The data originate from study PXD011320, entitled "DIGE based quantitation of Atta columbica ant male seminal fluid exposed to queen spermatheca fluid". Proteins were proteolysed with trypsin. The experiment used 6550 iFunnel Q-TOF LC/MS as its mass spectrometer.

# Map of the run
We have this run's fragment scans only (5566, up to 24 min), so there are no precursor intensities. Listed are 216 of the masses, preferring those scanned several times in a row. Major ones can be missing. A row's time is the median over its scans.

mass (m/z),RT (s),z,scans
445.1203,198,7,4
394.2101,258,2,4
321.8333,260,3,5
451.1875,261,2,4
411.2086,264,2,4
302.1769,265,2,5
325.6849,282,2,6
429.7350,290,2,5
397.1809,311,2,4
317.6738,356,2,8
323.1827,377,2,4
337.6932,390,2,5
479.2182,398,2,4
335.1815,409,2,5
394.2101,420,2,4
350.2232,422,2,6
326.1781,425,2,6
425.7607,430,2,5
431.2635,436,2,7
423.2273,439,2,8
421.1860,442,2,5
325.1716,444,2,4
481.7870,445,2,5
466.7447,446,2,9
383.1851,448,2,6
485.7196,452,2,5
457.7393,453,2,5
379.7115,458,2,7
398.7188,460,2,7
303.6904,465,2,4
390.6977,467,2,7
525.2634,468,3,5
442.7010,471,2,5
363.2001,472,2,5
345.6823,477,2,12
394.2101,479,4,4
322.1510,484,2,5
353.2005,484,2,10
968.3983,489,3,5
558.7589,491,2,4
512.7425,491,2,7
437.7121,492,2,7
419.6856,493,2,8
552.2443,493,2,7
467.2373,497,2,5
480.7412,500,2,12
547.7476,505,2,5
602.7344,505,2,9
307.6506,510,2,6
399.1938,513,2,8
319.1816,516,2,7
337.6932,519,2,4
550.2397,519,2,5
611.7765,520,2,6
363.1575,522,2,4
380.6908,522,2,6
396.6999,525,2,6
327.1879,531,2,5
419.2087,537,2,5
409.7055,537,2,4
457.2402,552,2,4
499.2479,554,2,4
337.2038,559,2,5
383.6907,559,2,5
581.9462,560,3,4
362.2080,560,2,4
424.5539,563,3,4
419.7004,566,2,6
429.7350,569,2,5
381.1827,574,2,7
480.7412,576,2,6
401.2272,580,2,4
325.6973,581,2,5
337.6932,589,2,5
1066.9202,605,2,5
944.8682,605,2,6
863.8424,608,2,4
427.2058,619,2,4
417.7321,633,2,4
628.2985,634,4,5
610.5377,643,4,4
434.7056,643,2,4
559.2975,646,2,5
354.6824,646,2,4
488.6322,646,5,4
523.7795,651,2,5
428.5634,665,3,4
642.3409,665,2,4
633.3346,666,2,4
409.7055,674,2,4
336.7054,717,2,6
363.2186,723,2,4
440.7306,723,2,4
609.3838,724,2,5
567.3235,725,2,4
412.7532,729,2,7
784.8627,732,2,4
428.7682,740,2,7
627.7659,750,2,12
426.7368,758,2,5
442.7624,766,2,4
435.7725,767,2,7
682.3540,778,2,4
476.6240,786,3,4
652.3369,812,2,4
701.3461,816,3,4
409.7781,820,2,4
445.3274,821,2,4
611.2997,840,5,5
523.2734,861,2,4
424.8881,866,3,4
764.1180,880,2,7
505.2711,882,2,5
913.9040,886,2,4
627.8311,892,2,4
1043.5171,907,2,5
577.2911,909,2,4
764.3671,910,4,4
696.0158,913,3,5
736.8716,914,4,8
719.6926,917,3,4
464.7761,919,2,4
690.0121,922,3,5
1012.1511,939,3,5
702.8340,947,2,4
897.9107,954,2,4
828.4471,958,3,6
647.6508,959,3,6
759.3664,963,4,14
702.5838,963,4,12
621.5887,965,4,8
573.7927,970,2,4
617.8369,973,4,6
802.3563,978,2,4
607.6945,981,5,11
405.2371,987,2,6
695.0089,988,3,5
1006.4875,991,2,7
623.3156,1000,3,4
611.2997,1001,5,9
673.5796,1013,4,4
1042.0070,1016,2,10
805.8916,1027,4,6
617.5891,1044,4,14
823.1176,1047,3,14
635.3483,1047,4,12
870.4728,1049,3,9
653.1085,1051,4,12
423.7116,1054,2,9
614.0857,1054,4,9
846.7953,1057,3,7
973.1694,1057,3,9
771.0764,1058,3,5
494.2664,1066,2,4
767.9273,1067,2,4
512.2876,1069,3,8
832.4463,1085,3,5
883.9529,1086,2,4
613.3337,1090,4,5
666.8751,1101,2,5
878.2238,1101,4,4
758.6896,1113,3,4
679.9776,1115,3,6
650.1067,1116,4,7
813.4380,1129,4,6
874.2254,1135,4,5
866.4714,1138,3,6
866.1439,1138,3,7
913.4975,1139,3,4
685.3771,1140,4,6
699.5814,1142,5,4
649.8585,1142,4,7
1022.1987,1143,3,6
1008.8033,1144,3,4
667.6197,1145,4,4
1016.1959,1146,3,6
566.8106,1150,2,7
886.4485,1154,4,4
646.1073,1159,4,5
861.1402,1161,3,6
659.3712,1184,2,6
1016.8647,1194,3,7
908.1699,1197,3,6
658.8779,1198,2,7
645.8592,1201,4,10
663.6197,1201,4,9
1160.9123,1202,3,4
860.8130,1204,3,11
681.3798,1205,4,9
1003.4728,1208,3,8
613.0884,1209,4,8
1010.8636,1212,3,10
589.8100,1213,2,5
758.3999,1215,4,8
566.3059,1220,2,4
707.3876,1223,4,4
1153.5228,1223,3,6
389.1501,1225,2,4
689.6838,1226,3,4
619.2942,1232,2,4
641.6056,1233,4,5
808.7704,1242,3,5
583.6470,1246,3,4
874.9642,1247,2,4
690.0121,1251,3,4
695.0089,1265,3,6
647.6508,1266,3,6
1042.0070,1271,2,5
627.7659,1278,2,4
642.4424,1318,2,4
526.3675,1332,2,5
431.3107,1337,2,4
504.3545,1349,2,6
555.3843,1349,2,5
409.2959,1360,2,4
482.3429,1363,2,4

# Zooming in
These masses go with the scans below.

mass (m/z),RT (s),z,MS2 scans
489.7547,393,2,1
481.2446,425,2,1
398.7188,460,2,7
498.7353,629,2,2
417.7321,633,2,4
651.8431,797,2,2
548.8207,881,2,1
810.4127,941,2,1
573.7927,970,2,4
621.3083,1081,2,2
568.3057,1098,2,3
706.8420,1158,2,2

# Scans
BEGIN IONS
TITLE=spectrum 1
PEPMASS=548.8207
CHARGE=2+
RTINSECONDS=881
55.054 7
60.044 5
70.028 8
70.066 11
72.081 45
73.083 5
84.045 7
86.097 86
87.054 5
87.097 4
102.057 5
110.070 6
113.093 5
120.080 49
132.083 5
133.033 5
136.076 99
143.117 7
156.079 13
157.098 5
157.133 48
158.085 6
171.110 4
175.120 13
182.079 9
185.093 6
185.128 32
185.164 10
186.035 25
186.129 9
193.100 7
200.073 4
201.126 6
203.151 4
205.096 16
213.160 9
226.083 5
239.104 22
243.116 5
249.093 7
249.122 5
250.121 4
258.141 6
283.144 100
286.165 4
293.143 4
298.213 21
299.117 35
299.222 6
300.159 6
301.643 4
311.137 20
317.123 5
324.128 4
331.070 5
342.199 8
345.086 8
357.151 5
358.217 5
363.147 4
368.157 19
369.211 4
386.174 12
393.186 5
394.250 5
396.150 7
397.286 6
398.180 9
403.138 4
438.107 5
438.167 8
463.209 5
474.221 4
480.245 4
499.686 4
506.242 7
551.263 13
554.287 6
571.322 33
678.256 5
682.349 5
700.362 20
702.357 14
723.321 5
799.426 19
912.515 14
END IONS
Assigned peaks:
175.120: y1
571.322: y5
286.165: y5²⁺
700.362: y6
799.426: y7
912.515: y8
185.128: b2
298.213: b3
397.286: b4
554.287: y5-NH3
682.349: y6-H2O
157.133: a2
300.159: int(EGI)
70.066: immonium P
72.081: immonium V
84.045: immonium E-H2O
86.097: immonium L/I
73.083: immonium V iso1
Candidates:
- ALLVEPEGIR (very high)

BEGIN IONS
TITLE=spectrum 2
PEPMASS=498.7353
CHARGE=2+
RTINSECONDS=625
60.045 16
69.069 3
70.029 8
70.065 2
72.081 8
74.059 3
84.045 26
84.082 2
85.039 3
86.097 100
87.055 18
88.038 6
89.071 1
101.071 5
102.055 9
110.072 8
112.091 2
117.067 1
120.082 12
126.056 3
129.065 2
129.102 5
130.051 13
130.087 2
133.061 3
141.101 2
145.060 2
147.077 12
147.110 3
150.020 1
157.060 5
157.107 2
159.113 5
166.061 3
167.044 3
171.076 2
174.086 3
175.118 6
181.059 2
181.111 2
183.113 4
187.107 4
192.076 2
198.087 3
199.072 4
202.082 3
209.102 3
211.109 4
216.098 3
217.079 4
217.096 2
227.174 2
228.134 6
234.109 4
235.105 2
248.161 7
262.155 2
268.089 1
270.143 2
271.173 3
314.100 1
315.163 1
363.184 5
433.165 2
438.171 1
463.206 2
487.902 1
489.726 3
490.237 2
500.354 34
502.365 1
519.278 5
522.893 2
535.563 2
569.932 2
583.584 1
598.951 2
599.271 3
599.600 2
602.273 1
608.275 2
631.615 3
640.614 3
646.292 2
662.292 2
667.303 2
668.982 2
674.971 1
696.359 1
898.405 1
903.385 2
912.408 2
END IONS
Assigned peaks:
147.110: y1
248.161: y2
363.184: y3
519.278: y5
216.098: b2
129.102: y1-H2O
130.087: y1-NH3
198.087: b2-H2O
199.072: b2-NH3
314.100: b3-NH3
101.071: a1
489.726: precursor-H2O²⁺
60.045: immonium S
72.081: immonium V
74.059: immonium T
84.045: immonium Q-NH3
84.082: immonium K-NH3
88.038: immonium D
120.082: immonium F
Candidates:
- QSDFGVDTK (moderate)

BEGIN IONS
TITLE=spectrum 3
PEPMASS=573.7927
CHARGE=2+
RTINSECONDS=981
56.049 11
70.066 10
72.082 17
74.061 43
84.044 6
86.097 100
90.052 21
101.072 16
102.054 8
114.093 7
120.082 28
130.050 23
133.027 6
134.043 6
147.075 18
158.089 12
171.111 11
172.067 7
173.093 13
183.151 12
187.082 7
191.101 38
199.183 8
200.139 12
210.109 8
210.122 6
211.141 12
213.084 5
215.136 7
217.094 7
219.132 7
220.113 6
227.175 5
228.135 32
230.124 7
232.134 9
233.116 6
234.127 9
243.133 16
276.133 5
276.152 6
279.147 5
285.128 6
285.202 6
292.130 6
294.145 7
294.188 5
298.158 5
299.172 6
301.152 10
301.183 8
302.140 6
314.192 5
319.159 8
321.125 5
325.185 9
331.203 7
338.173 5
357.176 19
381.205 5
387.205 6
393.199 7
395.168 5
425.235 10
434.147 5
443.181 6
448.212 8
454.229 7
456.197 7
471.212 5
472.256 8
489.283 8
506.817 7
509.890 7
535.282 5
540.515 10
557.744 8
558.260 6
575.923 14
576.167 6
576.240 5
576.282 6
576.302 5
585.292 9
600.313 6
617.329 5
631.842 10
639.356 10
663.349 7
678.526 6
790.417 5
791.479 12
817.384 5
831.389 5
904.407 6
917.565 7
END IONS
Assigned peaks:
191.101: y2
319.159: y3
790.417: y7
228.135: b3
357.176: b4
454.229: b5
173.093: y2-H2O
301.152: y3-H2O
302.140: y3-NH3
448.212: y4-H2O
210.122: b3-H2O
663.349: b7-H2O
200.139: a3
325.185: int(PIN)
472.256: int(PINF)
600.313: int(PINFQ)
70.066: immonium P
84.044: immonium E-H2O
86.097: immonium L/I
101.072: immonium Q
102.054: immonium E
120.082: immonium F
Candidates:
- GGLEPINFQTA (very high)

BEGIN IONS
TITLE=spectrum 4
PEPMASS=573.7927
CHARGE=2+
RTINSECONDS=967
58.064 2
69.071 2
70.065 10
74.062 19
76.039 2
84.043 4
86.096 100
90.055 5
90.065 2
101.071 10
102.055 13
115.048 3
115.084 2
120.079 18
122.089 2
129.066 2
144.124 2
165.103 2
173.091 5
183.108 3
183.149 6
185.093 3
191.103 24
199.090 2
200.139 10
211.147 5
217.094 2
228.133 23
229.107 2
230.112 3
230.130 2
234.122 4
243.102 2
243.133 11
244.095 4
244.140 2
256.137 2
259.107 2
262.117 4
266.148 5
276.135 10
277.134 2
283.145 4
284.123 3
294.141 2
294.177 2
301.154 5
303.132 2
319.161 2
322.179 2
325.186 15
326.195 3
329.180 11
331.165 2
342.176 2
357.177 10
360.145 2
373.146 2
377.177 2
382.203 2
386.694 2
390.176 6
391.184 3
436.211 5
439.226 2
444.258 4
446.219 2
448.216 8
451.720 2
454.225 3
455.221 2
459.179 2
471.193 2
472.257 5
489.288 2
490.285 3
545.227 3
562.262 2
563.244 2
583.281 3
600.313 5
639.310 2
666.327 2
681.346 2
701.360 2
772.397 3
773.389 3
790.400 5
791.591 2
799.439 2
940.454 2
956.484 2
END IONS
The same precursor as scan 3 and at about the same time. Shared peaks include scan 3's b3, b4, b5, y2, y3 and y7.
Assigned peaks:
90.055: y1
191.103: y2
319.161: y3
790.400: y7
228.133: b3
357.177: b4
454.225: b5
681.346: b7
956.484: b9
173.091: y2-H2O
301.154: y3-H2O
448.216: y4-H2O
562.262: y5-H2O
563.244: y5-NH3
772.397: y7-H2O
773.389: y7-NH3
436.211: b5-H2O
200.139: a3
329.180: a4
230.112: int(QT)
234.122: int(NF-CO)
243.133: int(LE)
262.117: int(NF)
276.135: int(FQ)
325.186: int(PIN)
390.176: int(NFQ)
472.257: int(PINF)
600.313: int(PINFQ)
701.360: int(PINFQT)
70.065: immonium P
84.043: immonium E-H2O
86.096: immonium L/I
101.071: immonium Q
102.055: immonium E
120.079: immonium F
Candidates:
- GGLEPINFQTA (very high)

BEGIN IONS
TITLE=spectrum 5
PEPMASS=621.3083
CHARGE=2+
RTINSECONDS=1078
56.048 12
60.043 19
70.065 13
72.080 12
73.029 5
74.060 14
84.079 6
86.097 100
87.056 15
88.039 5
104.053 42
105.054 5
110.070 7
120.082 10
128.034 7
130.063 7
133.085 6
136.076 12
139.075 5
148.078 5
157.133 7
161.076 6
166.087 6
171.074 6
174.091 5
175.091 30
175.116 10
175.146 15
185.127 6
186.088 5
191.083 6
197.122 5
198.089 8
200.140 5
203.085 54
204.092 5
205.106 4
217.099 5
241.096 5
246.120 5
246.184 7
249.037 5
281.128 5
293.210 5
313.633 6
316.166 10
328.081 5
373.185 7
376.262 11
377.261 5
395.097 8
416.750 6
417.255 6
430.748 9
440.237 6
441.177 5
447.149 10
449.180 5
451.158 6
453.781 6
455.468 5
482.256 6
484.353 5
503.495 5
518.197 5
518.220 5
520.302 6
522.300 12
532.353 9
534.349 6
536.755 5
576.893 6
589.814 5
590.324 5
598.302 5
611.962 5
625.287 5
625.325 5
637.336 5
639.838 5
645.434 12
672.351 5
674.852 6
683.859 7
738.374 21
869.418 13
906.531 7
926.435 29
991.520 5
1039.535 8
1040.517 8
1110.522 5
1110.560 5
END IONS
Assigned peaks:
175.116: y1
522.300: y4
637.336: y5
738.374: y6
869.418: y7
926.435: y8
1039.535: y9
1110.560: y10
203.085: b2
316.166: b3
373.185: b4
175.091: a2
157.133: int(AL-CO)
185.127: int(AL)
60.043: immonium S
74.060: immonium T
86.097: immonium L/I
88.039: immonium D
104.053: immonium M
120.082: immonium F
Candidates:
- MALGMTDLFSR (high)

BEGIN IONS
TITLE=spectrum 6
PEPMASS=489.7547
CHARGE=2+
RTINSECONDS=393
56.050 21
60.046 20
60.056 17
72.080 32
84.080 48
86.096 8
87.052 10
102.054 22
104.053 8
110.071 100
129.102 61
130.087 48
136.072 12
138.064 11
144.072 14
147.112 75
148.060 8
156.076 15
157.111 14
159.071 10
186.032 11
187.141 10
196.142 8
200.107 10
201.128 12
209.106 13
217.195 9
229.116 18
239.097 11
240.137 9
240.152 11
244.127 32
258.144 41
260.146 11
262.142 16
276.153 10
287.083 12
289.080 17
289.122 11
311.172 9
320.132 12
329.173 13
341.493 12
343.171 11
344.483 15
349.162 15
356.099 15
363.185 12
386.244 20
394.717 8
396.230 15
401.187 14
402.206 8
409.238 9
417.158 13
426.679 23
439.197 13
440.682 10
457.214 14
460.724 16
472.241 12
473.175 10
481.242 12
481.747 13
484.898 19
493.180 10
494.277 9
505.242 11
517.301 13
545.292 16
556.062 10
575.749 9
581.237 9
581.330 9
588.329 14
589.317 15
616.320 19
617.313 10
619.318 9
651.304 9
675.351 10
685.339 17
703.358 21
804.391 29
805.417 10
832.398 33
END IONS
Assigned peaks:
147.112: y1
276.153: y2
363.185: y3
545.292: b5
616.320: b6
703.358: b7
832.398: b8
129.102: y1-H2O
130.087: y1-NH3
258.144: y2-H2O
209.106: y4-NH3²⁺
804.391: y8-H2O
396.230: b4-H2O
685.339: b7-H2O
343.171: b7-H2O²⁺
588.329: a6
481.242: precursor-NH3²⁺
72.080: immonium V
84.080: immonium K-NH3
102.054: immonium E
104.053: immonium M
481.747: precursor-NH3²⁺ iso1
Candidates:
- RVASMASEK (high)

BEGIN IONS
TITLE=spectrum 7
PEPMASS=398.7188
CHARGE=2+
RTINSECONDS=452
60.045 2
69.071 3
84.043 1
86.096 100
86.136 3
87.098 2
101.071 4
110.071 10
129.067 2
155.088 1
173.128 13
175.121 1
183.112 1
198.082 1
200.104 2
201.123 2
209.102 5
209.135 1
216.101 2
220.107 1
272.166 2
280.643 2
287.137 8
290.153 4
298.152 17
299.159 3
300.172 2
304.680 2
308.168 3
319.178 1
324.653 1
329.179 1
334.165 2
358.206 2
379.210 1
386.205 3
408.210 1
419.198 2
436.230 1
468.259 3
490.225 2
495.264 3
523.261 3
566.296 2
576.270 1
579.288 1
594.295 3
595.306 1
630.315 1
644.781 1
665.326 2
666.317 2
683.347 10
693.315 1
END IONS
Assigned peaks:
298.152: y3
468.259: y5
683.347: y7
201.123: b2
329.179: b3
379.210: y4-H2O
579.288: y6-NH3
290.153: y6-NH3²⁺
665.326: y7-H2O
666.317: y7-NH3
183.112: b2-H2O
173.128: a2
200.104: int(QA)
209.102: int(HA)
287.137: int(SQA)
386.205: int(SQAV)
436.230: int(QAVH)
60.045: immonium S
86.096: immonium L/I
101.071: immonium Q
110.071: immonium H
87.098: immonium L/I iso1
Candidates:
- ISQAVHAA (high)

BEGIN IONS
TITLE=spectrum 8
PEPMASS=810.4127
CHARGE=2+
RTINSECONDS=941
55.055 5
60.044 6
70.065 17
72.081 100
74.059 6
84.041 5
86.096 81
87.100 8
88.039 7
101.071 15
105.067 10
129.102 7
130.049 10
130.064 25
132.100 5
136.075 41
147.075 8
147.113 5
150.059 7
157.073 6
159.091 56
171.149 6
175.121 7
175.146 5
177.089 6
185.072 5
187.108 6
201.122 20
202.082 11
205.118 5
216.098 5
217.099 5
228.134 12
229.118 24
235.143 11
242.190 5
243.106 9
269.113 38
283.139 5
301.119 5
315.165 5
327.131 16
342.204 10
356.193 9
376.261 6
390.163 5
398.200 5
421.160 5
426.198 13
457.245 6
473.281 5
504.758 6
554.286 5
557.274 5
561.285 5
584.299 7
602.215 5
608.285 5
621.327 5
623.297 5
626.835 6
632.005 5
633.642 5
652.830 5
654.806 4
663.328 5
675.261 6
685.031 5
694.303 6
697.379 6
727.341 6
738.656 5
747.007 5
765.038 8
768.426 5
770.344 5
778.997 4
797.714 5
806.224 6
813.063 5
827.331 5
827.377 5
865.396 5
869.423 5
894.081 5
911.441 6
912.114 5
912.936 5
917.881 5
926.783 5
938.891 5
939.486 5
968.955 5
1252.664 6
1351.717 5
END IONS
Assigned peaks:
269.113: y2
694.303: y6
229.118: b2
342.204: b3
584.299: b5
697.379: b6
1252.664: b11
626.835: b11²⁺
1351.717: b12
88.039: a1
201.122: a2
228.134: int(LN)
243.106: int(NQ)
327.131: int(PND)
356.193: int(LNQ)
426.198: int(PNDV)
60.044: immonium S
70.065: immonium P
72.081: immonium V
74.059: immonium T
86.096: immonium L/I
101.071: immonium Q
136.075: immonium Y
87.100: immonium L/I iso1
Candidates:
- DILNQITKPNDVYS (low)

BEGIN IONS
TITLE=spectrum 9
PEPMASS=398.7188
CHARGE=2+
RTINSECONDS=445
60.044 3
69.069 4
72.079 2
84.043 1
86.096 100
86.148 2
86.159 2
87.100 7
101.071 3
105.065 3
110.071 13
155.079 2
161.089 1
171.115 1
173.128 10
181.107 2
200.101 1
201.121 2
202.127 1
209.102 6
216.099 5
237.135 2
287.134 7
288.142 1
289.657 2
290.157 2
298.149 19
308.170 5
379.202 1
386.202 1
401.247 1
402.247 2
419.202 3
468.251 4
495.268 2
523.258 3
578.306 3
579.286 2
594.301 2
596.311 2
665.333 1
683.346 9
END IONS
Same precursor as scan 7 and at about the same time. The peaks in common include scan 7's b2, y3, y5 and y7.
Assigned peaks:
161.089: y2
298.149: y3
468.251: y5
596.311: y6
683.346: y7
201.121: b2
379.202: y4-H2O
579.286: y6-NH3
665.333: y7-H2O
173.128: a2
181.107: int(HA-CO)
200.101: int(QA)
209.102: int(HA)
237.135: int(VH)
287.134: int(SQA)
308.170: int(AVH)
386.202: int(SQAV)
60.044: immonium S
72.079: immonium V
84.043: immonium Q-NH3
86.096: immonium L/I
101.071: immonium Q
110.071: immonium H
87.100: immonium L/I iso1
Candidates:
- ISQAVHAA (very high)

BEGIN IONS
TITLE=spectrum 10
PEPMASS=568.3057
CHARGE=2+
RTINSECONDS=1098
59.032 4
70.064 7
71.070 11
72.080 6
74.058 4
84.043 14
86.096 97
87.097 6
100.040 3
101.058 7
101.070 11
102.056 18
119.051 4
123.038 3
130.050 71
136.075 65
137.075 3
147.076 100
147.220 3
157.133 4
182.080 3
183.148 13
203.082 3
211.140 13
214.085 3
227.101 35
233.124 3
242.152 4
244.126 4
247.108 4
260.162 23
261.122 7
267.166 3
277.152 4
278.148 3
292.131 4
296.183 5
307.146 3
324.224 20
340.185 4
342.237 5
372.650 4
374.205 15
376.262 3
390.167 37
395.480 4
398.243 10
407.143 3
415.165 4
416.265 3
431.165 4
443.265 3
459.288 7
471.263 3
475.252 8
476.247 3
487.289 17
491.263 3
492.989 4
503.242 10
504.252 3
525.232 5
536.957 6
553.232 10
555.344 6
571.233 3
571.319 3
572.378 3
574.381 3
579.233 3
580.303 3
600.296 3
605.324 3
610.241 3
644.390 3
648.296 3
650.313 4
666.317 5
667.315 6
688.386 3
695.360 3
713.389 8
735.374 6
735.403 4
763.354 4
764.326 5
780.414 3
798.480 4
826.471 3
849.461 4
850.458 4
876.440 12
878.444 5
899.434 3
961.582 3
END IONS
Assigned peaks:
147.076: y1
260.162: y2
261.122: b2
374.205: b3
487.289: b4
713.389: b6
876.440: b7
130.050: y1-NH3
233.124: a2
227.101: int(PE)
277.152: int(YL)
324.224: int(PIL)
340.185: int(LPE)
70.064: immonium P
84.043: immonium E-H2O
86.096: immonium L/I
101.070: immonium Q
102.056: immonium E
136.075: immonium Y
Candidates:
- YPILPEYLQ (very high)

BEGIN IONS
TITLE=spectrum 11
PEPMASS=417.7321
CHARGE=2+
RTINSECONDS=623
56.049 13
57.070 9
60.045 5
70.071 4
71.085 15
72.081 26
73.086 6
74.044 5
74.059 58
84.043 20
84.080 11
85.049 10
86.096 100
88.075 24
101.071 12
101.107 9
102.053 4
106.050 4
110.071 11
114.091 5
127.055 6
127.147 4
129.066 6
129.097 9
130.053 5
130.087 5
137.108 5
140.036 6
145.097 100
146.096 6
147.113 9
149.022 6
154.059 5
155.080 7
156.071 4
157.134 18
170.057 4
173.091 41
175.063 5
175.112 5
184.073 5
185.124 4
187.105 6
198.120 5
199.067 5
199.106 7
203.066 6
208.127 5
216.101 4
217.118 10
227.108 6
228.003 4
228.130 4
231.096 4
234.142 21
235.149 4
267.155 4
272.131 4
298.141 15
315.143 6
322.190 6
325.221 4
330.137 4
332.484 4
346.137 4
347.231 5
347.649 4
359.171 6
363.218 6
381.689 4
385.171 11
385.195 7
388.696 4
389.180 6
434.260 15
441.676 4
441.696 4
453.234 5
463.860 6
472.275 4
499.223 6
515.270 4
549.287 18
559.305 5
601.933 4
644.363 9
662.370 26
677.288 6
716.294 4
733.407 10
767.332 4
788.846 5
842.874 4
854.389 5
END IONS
Assigned peaks:
147.113: y1
234.142: y2
347.231: y3
434.260: y4
733.407: y7
130.087: y1-NH3
217.118: y2-NH3
74.059: a1
60.045: immonium S
84.043: immonium E-H2O
84.080: immonium K-NH3
86.096: immonium L/I
101.107: immonium K
Candidates:
- TGEISISK (moderate)

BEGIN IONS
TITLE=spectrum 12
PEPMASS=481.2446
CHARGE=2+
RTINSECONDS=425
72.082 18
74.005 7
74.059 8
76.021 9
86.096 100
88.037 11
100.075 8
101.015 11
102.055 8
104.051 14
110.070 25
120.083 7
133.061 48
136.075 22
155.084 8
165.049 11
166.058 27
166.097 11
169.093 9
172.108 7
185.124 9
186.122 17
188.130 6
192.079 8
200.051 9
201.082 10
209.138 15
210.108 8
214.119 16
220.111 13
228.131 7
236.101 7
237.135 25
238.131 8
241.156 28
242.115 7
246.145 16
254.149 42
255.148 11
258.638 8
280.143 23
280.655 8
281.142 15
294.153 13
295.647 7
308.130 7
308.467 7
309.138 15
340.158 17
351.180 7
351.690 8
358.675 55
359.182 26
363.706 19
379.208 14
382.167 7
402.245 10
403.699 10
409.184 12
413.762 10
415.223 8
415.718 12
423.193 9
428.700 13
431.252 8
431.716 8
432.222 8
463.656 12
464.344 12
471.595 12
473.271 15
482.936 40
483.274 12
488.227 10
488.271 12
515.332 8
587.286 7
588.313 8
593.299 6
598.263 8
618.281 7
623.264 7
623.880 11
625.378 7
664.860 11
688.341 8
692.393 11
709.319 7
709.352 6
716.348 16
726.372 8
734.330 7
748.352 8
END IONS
Assigned peaks:
246.145: y2
431.716: y7²⁺
237.135: b2
473.271: b4
294.153: b5²⁺
716.348: b6
358.675: b6²⁺
423.193: y7-NH3²⁺
228.131: b4-H2O²⁺
209.138: a2
351.180: int(HVN)
72.082: immonium V
86.096: immonium L/I
102.055: immonium E
110.070: immonium H
Candidates:
- VHHVNENI (high)

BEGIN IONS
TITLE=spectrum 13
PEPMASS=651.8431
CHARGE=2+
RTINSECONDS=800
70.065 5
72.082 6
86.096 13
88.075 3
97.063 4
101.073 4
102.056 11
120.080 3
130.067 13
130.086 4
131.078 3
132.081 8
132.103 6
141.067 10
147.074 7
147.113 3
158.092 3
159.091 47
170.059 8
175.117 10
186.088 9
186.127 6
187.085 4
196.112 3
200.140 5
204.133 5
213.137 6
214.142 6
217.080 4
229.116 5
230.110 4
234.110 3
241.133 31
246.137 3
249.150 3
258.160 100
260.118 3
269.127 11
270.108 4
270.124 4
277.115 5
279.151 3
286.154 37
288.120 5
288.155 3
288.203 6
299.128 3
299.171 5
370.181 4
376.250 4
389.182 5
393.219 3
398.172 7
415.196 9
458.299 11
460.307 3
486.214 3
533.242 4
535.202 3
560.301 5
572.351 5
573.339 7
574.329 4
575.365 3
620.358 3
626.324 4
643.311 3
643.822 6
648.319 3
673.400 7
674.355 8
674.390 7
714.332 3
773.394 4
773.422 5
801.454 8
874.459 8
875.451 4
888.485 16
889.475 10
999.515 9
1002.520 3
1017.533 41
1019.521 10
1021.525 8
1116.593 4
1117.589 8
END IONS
Assigned peaks:
175.117: y1
288.203: y2
458.299: y4
572.351: y5
673.400: y6
801.454: y7
888.485: y8
1017.533: y9
1116.593: y10
286.154: b2
415.196: b3
158.092: y1-NH3
999.515: y9-H2O
258.160: a2
217.080: int(ES)
229.116: int(VE)
72.082: immonium V
86.096: immonium L/I
159.091: immonium W
Candidates:
- WVESQTNGIIR (very high)

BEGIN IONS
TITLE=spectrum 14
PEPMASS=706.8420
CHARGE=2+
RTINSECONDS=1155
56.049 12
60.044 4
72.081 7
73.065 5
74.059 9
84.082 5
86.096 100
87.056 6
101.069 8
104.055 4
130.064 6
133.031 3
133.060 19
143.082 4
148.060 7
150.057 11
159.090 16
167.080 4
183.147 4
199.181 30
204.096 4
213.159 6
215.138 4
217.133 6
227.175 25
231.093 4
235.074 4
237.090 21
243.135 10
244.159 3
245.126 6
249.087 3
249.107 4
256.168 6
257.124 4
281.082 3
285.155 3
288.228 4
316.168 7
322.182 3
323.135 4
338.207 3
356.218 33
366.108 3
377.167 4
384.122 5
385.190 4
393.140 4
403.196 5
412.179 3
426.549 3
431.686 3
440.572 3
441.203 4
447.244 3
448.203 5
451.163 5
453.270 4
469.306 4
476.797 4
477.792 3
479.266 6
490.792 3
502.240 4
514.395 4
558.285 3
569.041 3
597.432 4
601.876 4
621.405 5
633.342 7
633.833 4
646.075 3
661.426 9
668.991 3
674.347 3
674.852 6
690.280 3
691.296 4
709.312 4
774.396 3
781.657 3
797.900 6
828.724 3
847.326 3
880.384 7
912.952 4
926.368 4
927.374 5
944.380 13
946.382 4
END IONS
Assigned peaks:
150.057: y1
237.090: y2
384.122: y3
847.326: y8
944.380: y9
227.175: b2
356.218: b3
469.306: b4
366.108: y3-H2O
880.384: y9-CH4SO
926.368: y9-H2O
338.207: b3-H2O
199.181: a2
215.138: int(LE-CO)
217.133: int(PF-CO)
235.074: int(M(ox)S)
243.135: int(LE)
245.126: int(PF)
393.140: int(SGTM(ox))
403.196: int(PFAS)
453.270: int(LELP)
60.044: immonium S
74.059: immonium T
86.096: immonium L/I
104.055: immonium M
927.374: y9-H2O iso1
Candidates:
- ILELPFASGTM(ox)SM (very high)

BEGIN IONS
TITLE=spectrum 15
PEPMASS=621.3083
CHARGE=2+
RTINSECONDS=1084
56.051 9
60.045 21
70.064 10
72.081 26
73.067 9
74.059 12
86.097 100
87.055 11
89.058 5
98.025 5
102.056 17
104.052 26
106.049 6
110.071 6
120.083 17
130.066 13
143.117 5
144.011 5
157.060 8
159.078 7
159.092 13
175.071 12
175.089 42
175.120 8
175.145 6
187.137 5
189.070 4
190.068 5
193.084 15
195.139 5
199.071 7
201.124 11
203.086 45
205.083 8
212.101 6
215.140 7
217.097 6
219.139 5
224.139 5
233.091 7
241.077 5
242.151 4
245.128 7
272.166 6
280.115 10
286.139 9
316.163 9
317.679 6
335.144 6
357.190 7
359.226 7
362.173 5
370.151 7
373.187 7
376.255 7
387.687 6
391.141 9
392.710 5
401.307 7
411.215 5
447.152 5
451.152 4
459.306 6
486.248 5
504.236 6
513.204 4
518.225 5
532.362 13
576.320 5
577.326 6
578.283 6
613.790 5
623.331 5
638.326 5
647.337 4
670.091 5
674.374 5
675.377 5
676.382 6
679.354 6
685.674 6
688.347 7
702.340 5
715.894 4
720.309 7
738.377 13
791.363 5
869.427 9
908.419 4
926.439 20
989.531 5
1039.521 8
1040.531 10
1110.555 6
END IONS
The same precursor as scan 5 and at about the same time. Shared peaks include that scan's b2, b4, y1, y6, y7, y8, y9 and y10.
Assigned peaks:
175.120: y1
738.377: y6
869.427: y7
926.439: y8
1039.521: y9
1110.555: y10
203.086: b2
373.187: b4
504.236: b5
720.309: b7
245.128: y2-NH3
908.419: y8-H2O
175.089: a2
242.151: int(ALG)
60.045: immonium S
74.059: immonium T
86.097: immonium L/I
104.052: immonium M
120.083: immonium F
1040.531: y9 iso1
Candidates:
- MALGMTDLFSR (high)

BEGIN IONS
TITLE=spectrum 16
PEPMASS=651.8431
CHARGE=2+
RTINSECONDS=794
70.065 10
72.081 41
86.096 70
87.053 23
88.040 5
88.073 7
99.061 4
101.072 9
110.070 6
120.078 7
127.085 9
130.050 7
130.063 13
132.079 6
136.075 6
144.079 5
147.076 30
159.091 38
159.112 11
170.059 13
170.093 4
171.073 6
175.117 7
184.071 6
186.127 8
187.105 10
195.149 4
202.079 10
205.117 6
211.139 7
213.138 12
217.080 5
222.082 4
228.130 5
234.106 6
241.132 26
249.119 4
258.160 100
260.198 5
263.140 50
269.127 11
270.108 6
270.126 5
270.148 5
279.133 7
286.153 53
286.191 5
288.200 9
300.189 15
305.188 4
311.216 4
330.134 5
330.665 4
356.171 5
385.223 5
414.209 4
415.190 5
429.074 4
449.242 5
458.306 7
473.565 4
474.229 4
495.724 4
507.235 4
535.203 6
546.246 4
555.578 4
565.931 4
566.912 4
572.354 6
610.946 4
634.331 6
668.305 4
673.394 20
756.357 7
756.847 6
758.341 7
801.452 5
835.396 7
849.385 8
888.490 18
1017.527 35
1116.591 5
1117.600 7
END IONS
Same precursor as scan 13 and at about the same time. Recurring here: scan 13's y2, y4, y5, y6, y7, y8, y9 and y10.
Assigned peaks:
175.117: y1
288.200: y2
458.306: y4
572.354: y5
673.394: y6
801.452: y7
888.490: y8
1017.527: y9
1116.591: y10
286.153: b2
415.190: b3
258.160: a2
217.080: int(ES)
72.081: immonium V
86.096: immonium L/I
87.053: immonium N
101.072: immonium Q
159.091: immonium W
1117.600: y10 iso1
Candidates:
- WVESQTNGIIR (very high)

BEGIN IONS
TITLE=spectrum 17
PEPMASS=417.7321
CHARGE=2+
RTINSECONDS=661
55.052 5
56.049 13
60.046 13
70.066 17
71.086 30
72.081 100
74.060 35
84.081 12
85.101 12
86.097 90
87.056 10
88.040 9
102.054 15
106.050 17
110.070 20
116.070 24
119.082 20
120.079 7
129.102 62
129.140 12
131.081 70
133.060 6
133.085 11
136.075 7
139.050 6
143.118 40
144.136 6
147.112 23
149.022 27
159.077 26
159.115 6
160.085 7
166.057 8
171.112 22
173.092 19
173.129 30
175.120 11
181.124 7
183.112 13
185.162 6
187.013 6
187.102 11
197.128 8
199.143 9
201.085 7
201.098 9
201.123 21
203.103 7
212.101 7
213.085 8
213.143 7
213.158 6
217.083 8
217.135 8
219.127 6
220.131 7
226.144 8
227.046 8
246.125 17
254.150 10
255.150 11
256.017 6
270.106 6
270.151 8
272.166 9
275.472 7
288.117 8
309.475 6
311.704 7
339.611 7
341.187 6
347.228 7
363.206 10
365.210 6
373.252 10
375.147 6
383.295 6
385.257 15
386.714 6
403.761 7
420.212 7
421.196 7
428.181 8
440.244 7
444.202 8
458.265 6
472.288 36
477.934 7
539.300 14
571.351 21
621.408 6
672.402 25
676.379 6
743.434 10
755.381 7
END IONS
Assigned peaks: none
Candidates: none found

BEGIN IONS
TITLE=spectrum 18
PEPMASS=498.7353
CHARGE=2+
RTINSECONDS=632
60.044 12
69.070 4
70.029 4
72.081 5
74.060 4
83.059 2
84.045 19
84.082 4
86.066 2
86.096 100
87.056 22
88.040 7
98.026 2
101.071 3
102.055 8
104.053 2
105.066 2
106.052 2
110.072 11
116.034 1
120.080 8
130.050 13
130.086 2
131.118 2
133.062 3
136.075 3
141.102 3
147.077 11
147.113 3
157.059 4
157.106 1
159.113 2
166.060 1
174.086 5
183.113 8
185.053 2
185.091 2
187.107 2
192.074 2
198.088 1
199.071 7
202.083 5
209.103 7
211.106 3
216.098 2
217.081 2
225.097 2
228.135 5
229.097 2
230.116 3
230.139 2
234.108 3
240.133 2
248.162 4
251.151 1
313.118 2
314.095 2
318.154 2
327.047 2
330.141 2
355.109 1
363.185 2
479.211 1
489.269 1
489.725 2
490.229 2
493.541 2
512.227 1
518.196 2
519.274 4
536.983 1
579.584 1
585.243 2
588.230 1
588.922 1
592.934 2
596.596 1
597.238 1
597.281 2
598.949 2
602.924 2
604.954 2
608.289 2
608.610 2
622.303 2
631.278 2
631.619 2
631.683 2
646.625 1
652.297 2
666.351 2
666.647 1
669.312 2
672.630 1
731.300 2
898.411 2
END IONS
Assigned peaks:
147.113: y1
248.162: y2
363.185: y3
519.274: y5
666.351: y6
216.098: b2
130.086: y1-NH3
198.088: b2-H2O
199.071: b2-NH3
313.118: b3-H2O
314.095: b3-NH3
518.196: b5-NH3
731.300: b7-H2O
101.071: a1
489.725: precursor-H2O²⁺
490.229: precursor-NH3²⁺
60.044: immonium S
72.081: immonium V
74.060: immonium T
84.045: immonium Q-NH3
84.082: immonium K-NH3
88.040: immonium D
120.080: immonium F
Candidates:
- QSDFGVDTK (moderate)

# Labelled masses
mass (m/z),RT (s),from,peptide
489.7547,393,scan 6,RVASMASEK
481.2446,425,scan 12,VHHVNENI
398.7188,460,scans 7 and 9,ISQAVHAA
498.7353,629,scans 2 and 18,QSDFGVDTK (uncertain)
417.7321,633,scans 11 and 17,TGEISISK (uncertain)
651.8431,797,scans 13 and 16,WVESQTNGIIR
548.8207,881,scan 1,ALLVEPEGIR
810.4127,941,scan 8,DILNQITKPNDVYS (only a guess)
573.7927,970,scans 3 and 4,GGLEPINFQTA
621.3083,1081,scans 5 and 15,MALGMTDLFSR
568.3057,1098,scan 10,YPILPEYLQ
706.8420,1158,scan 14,ILELPFASGTM(ox)SM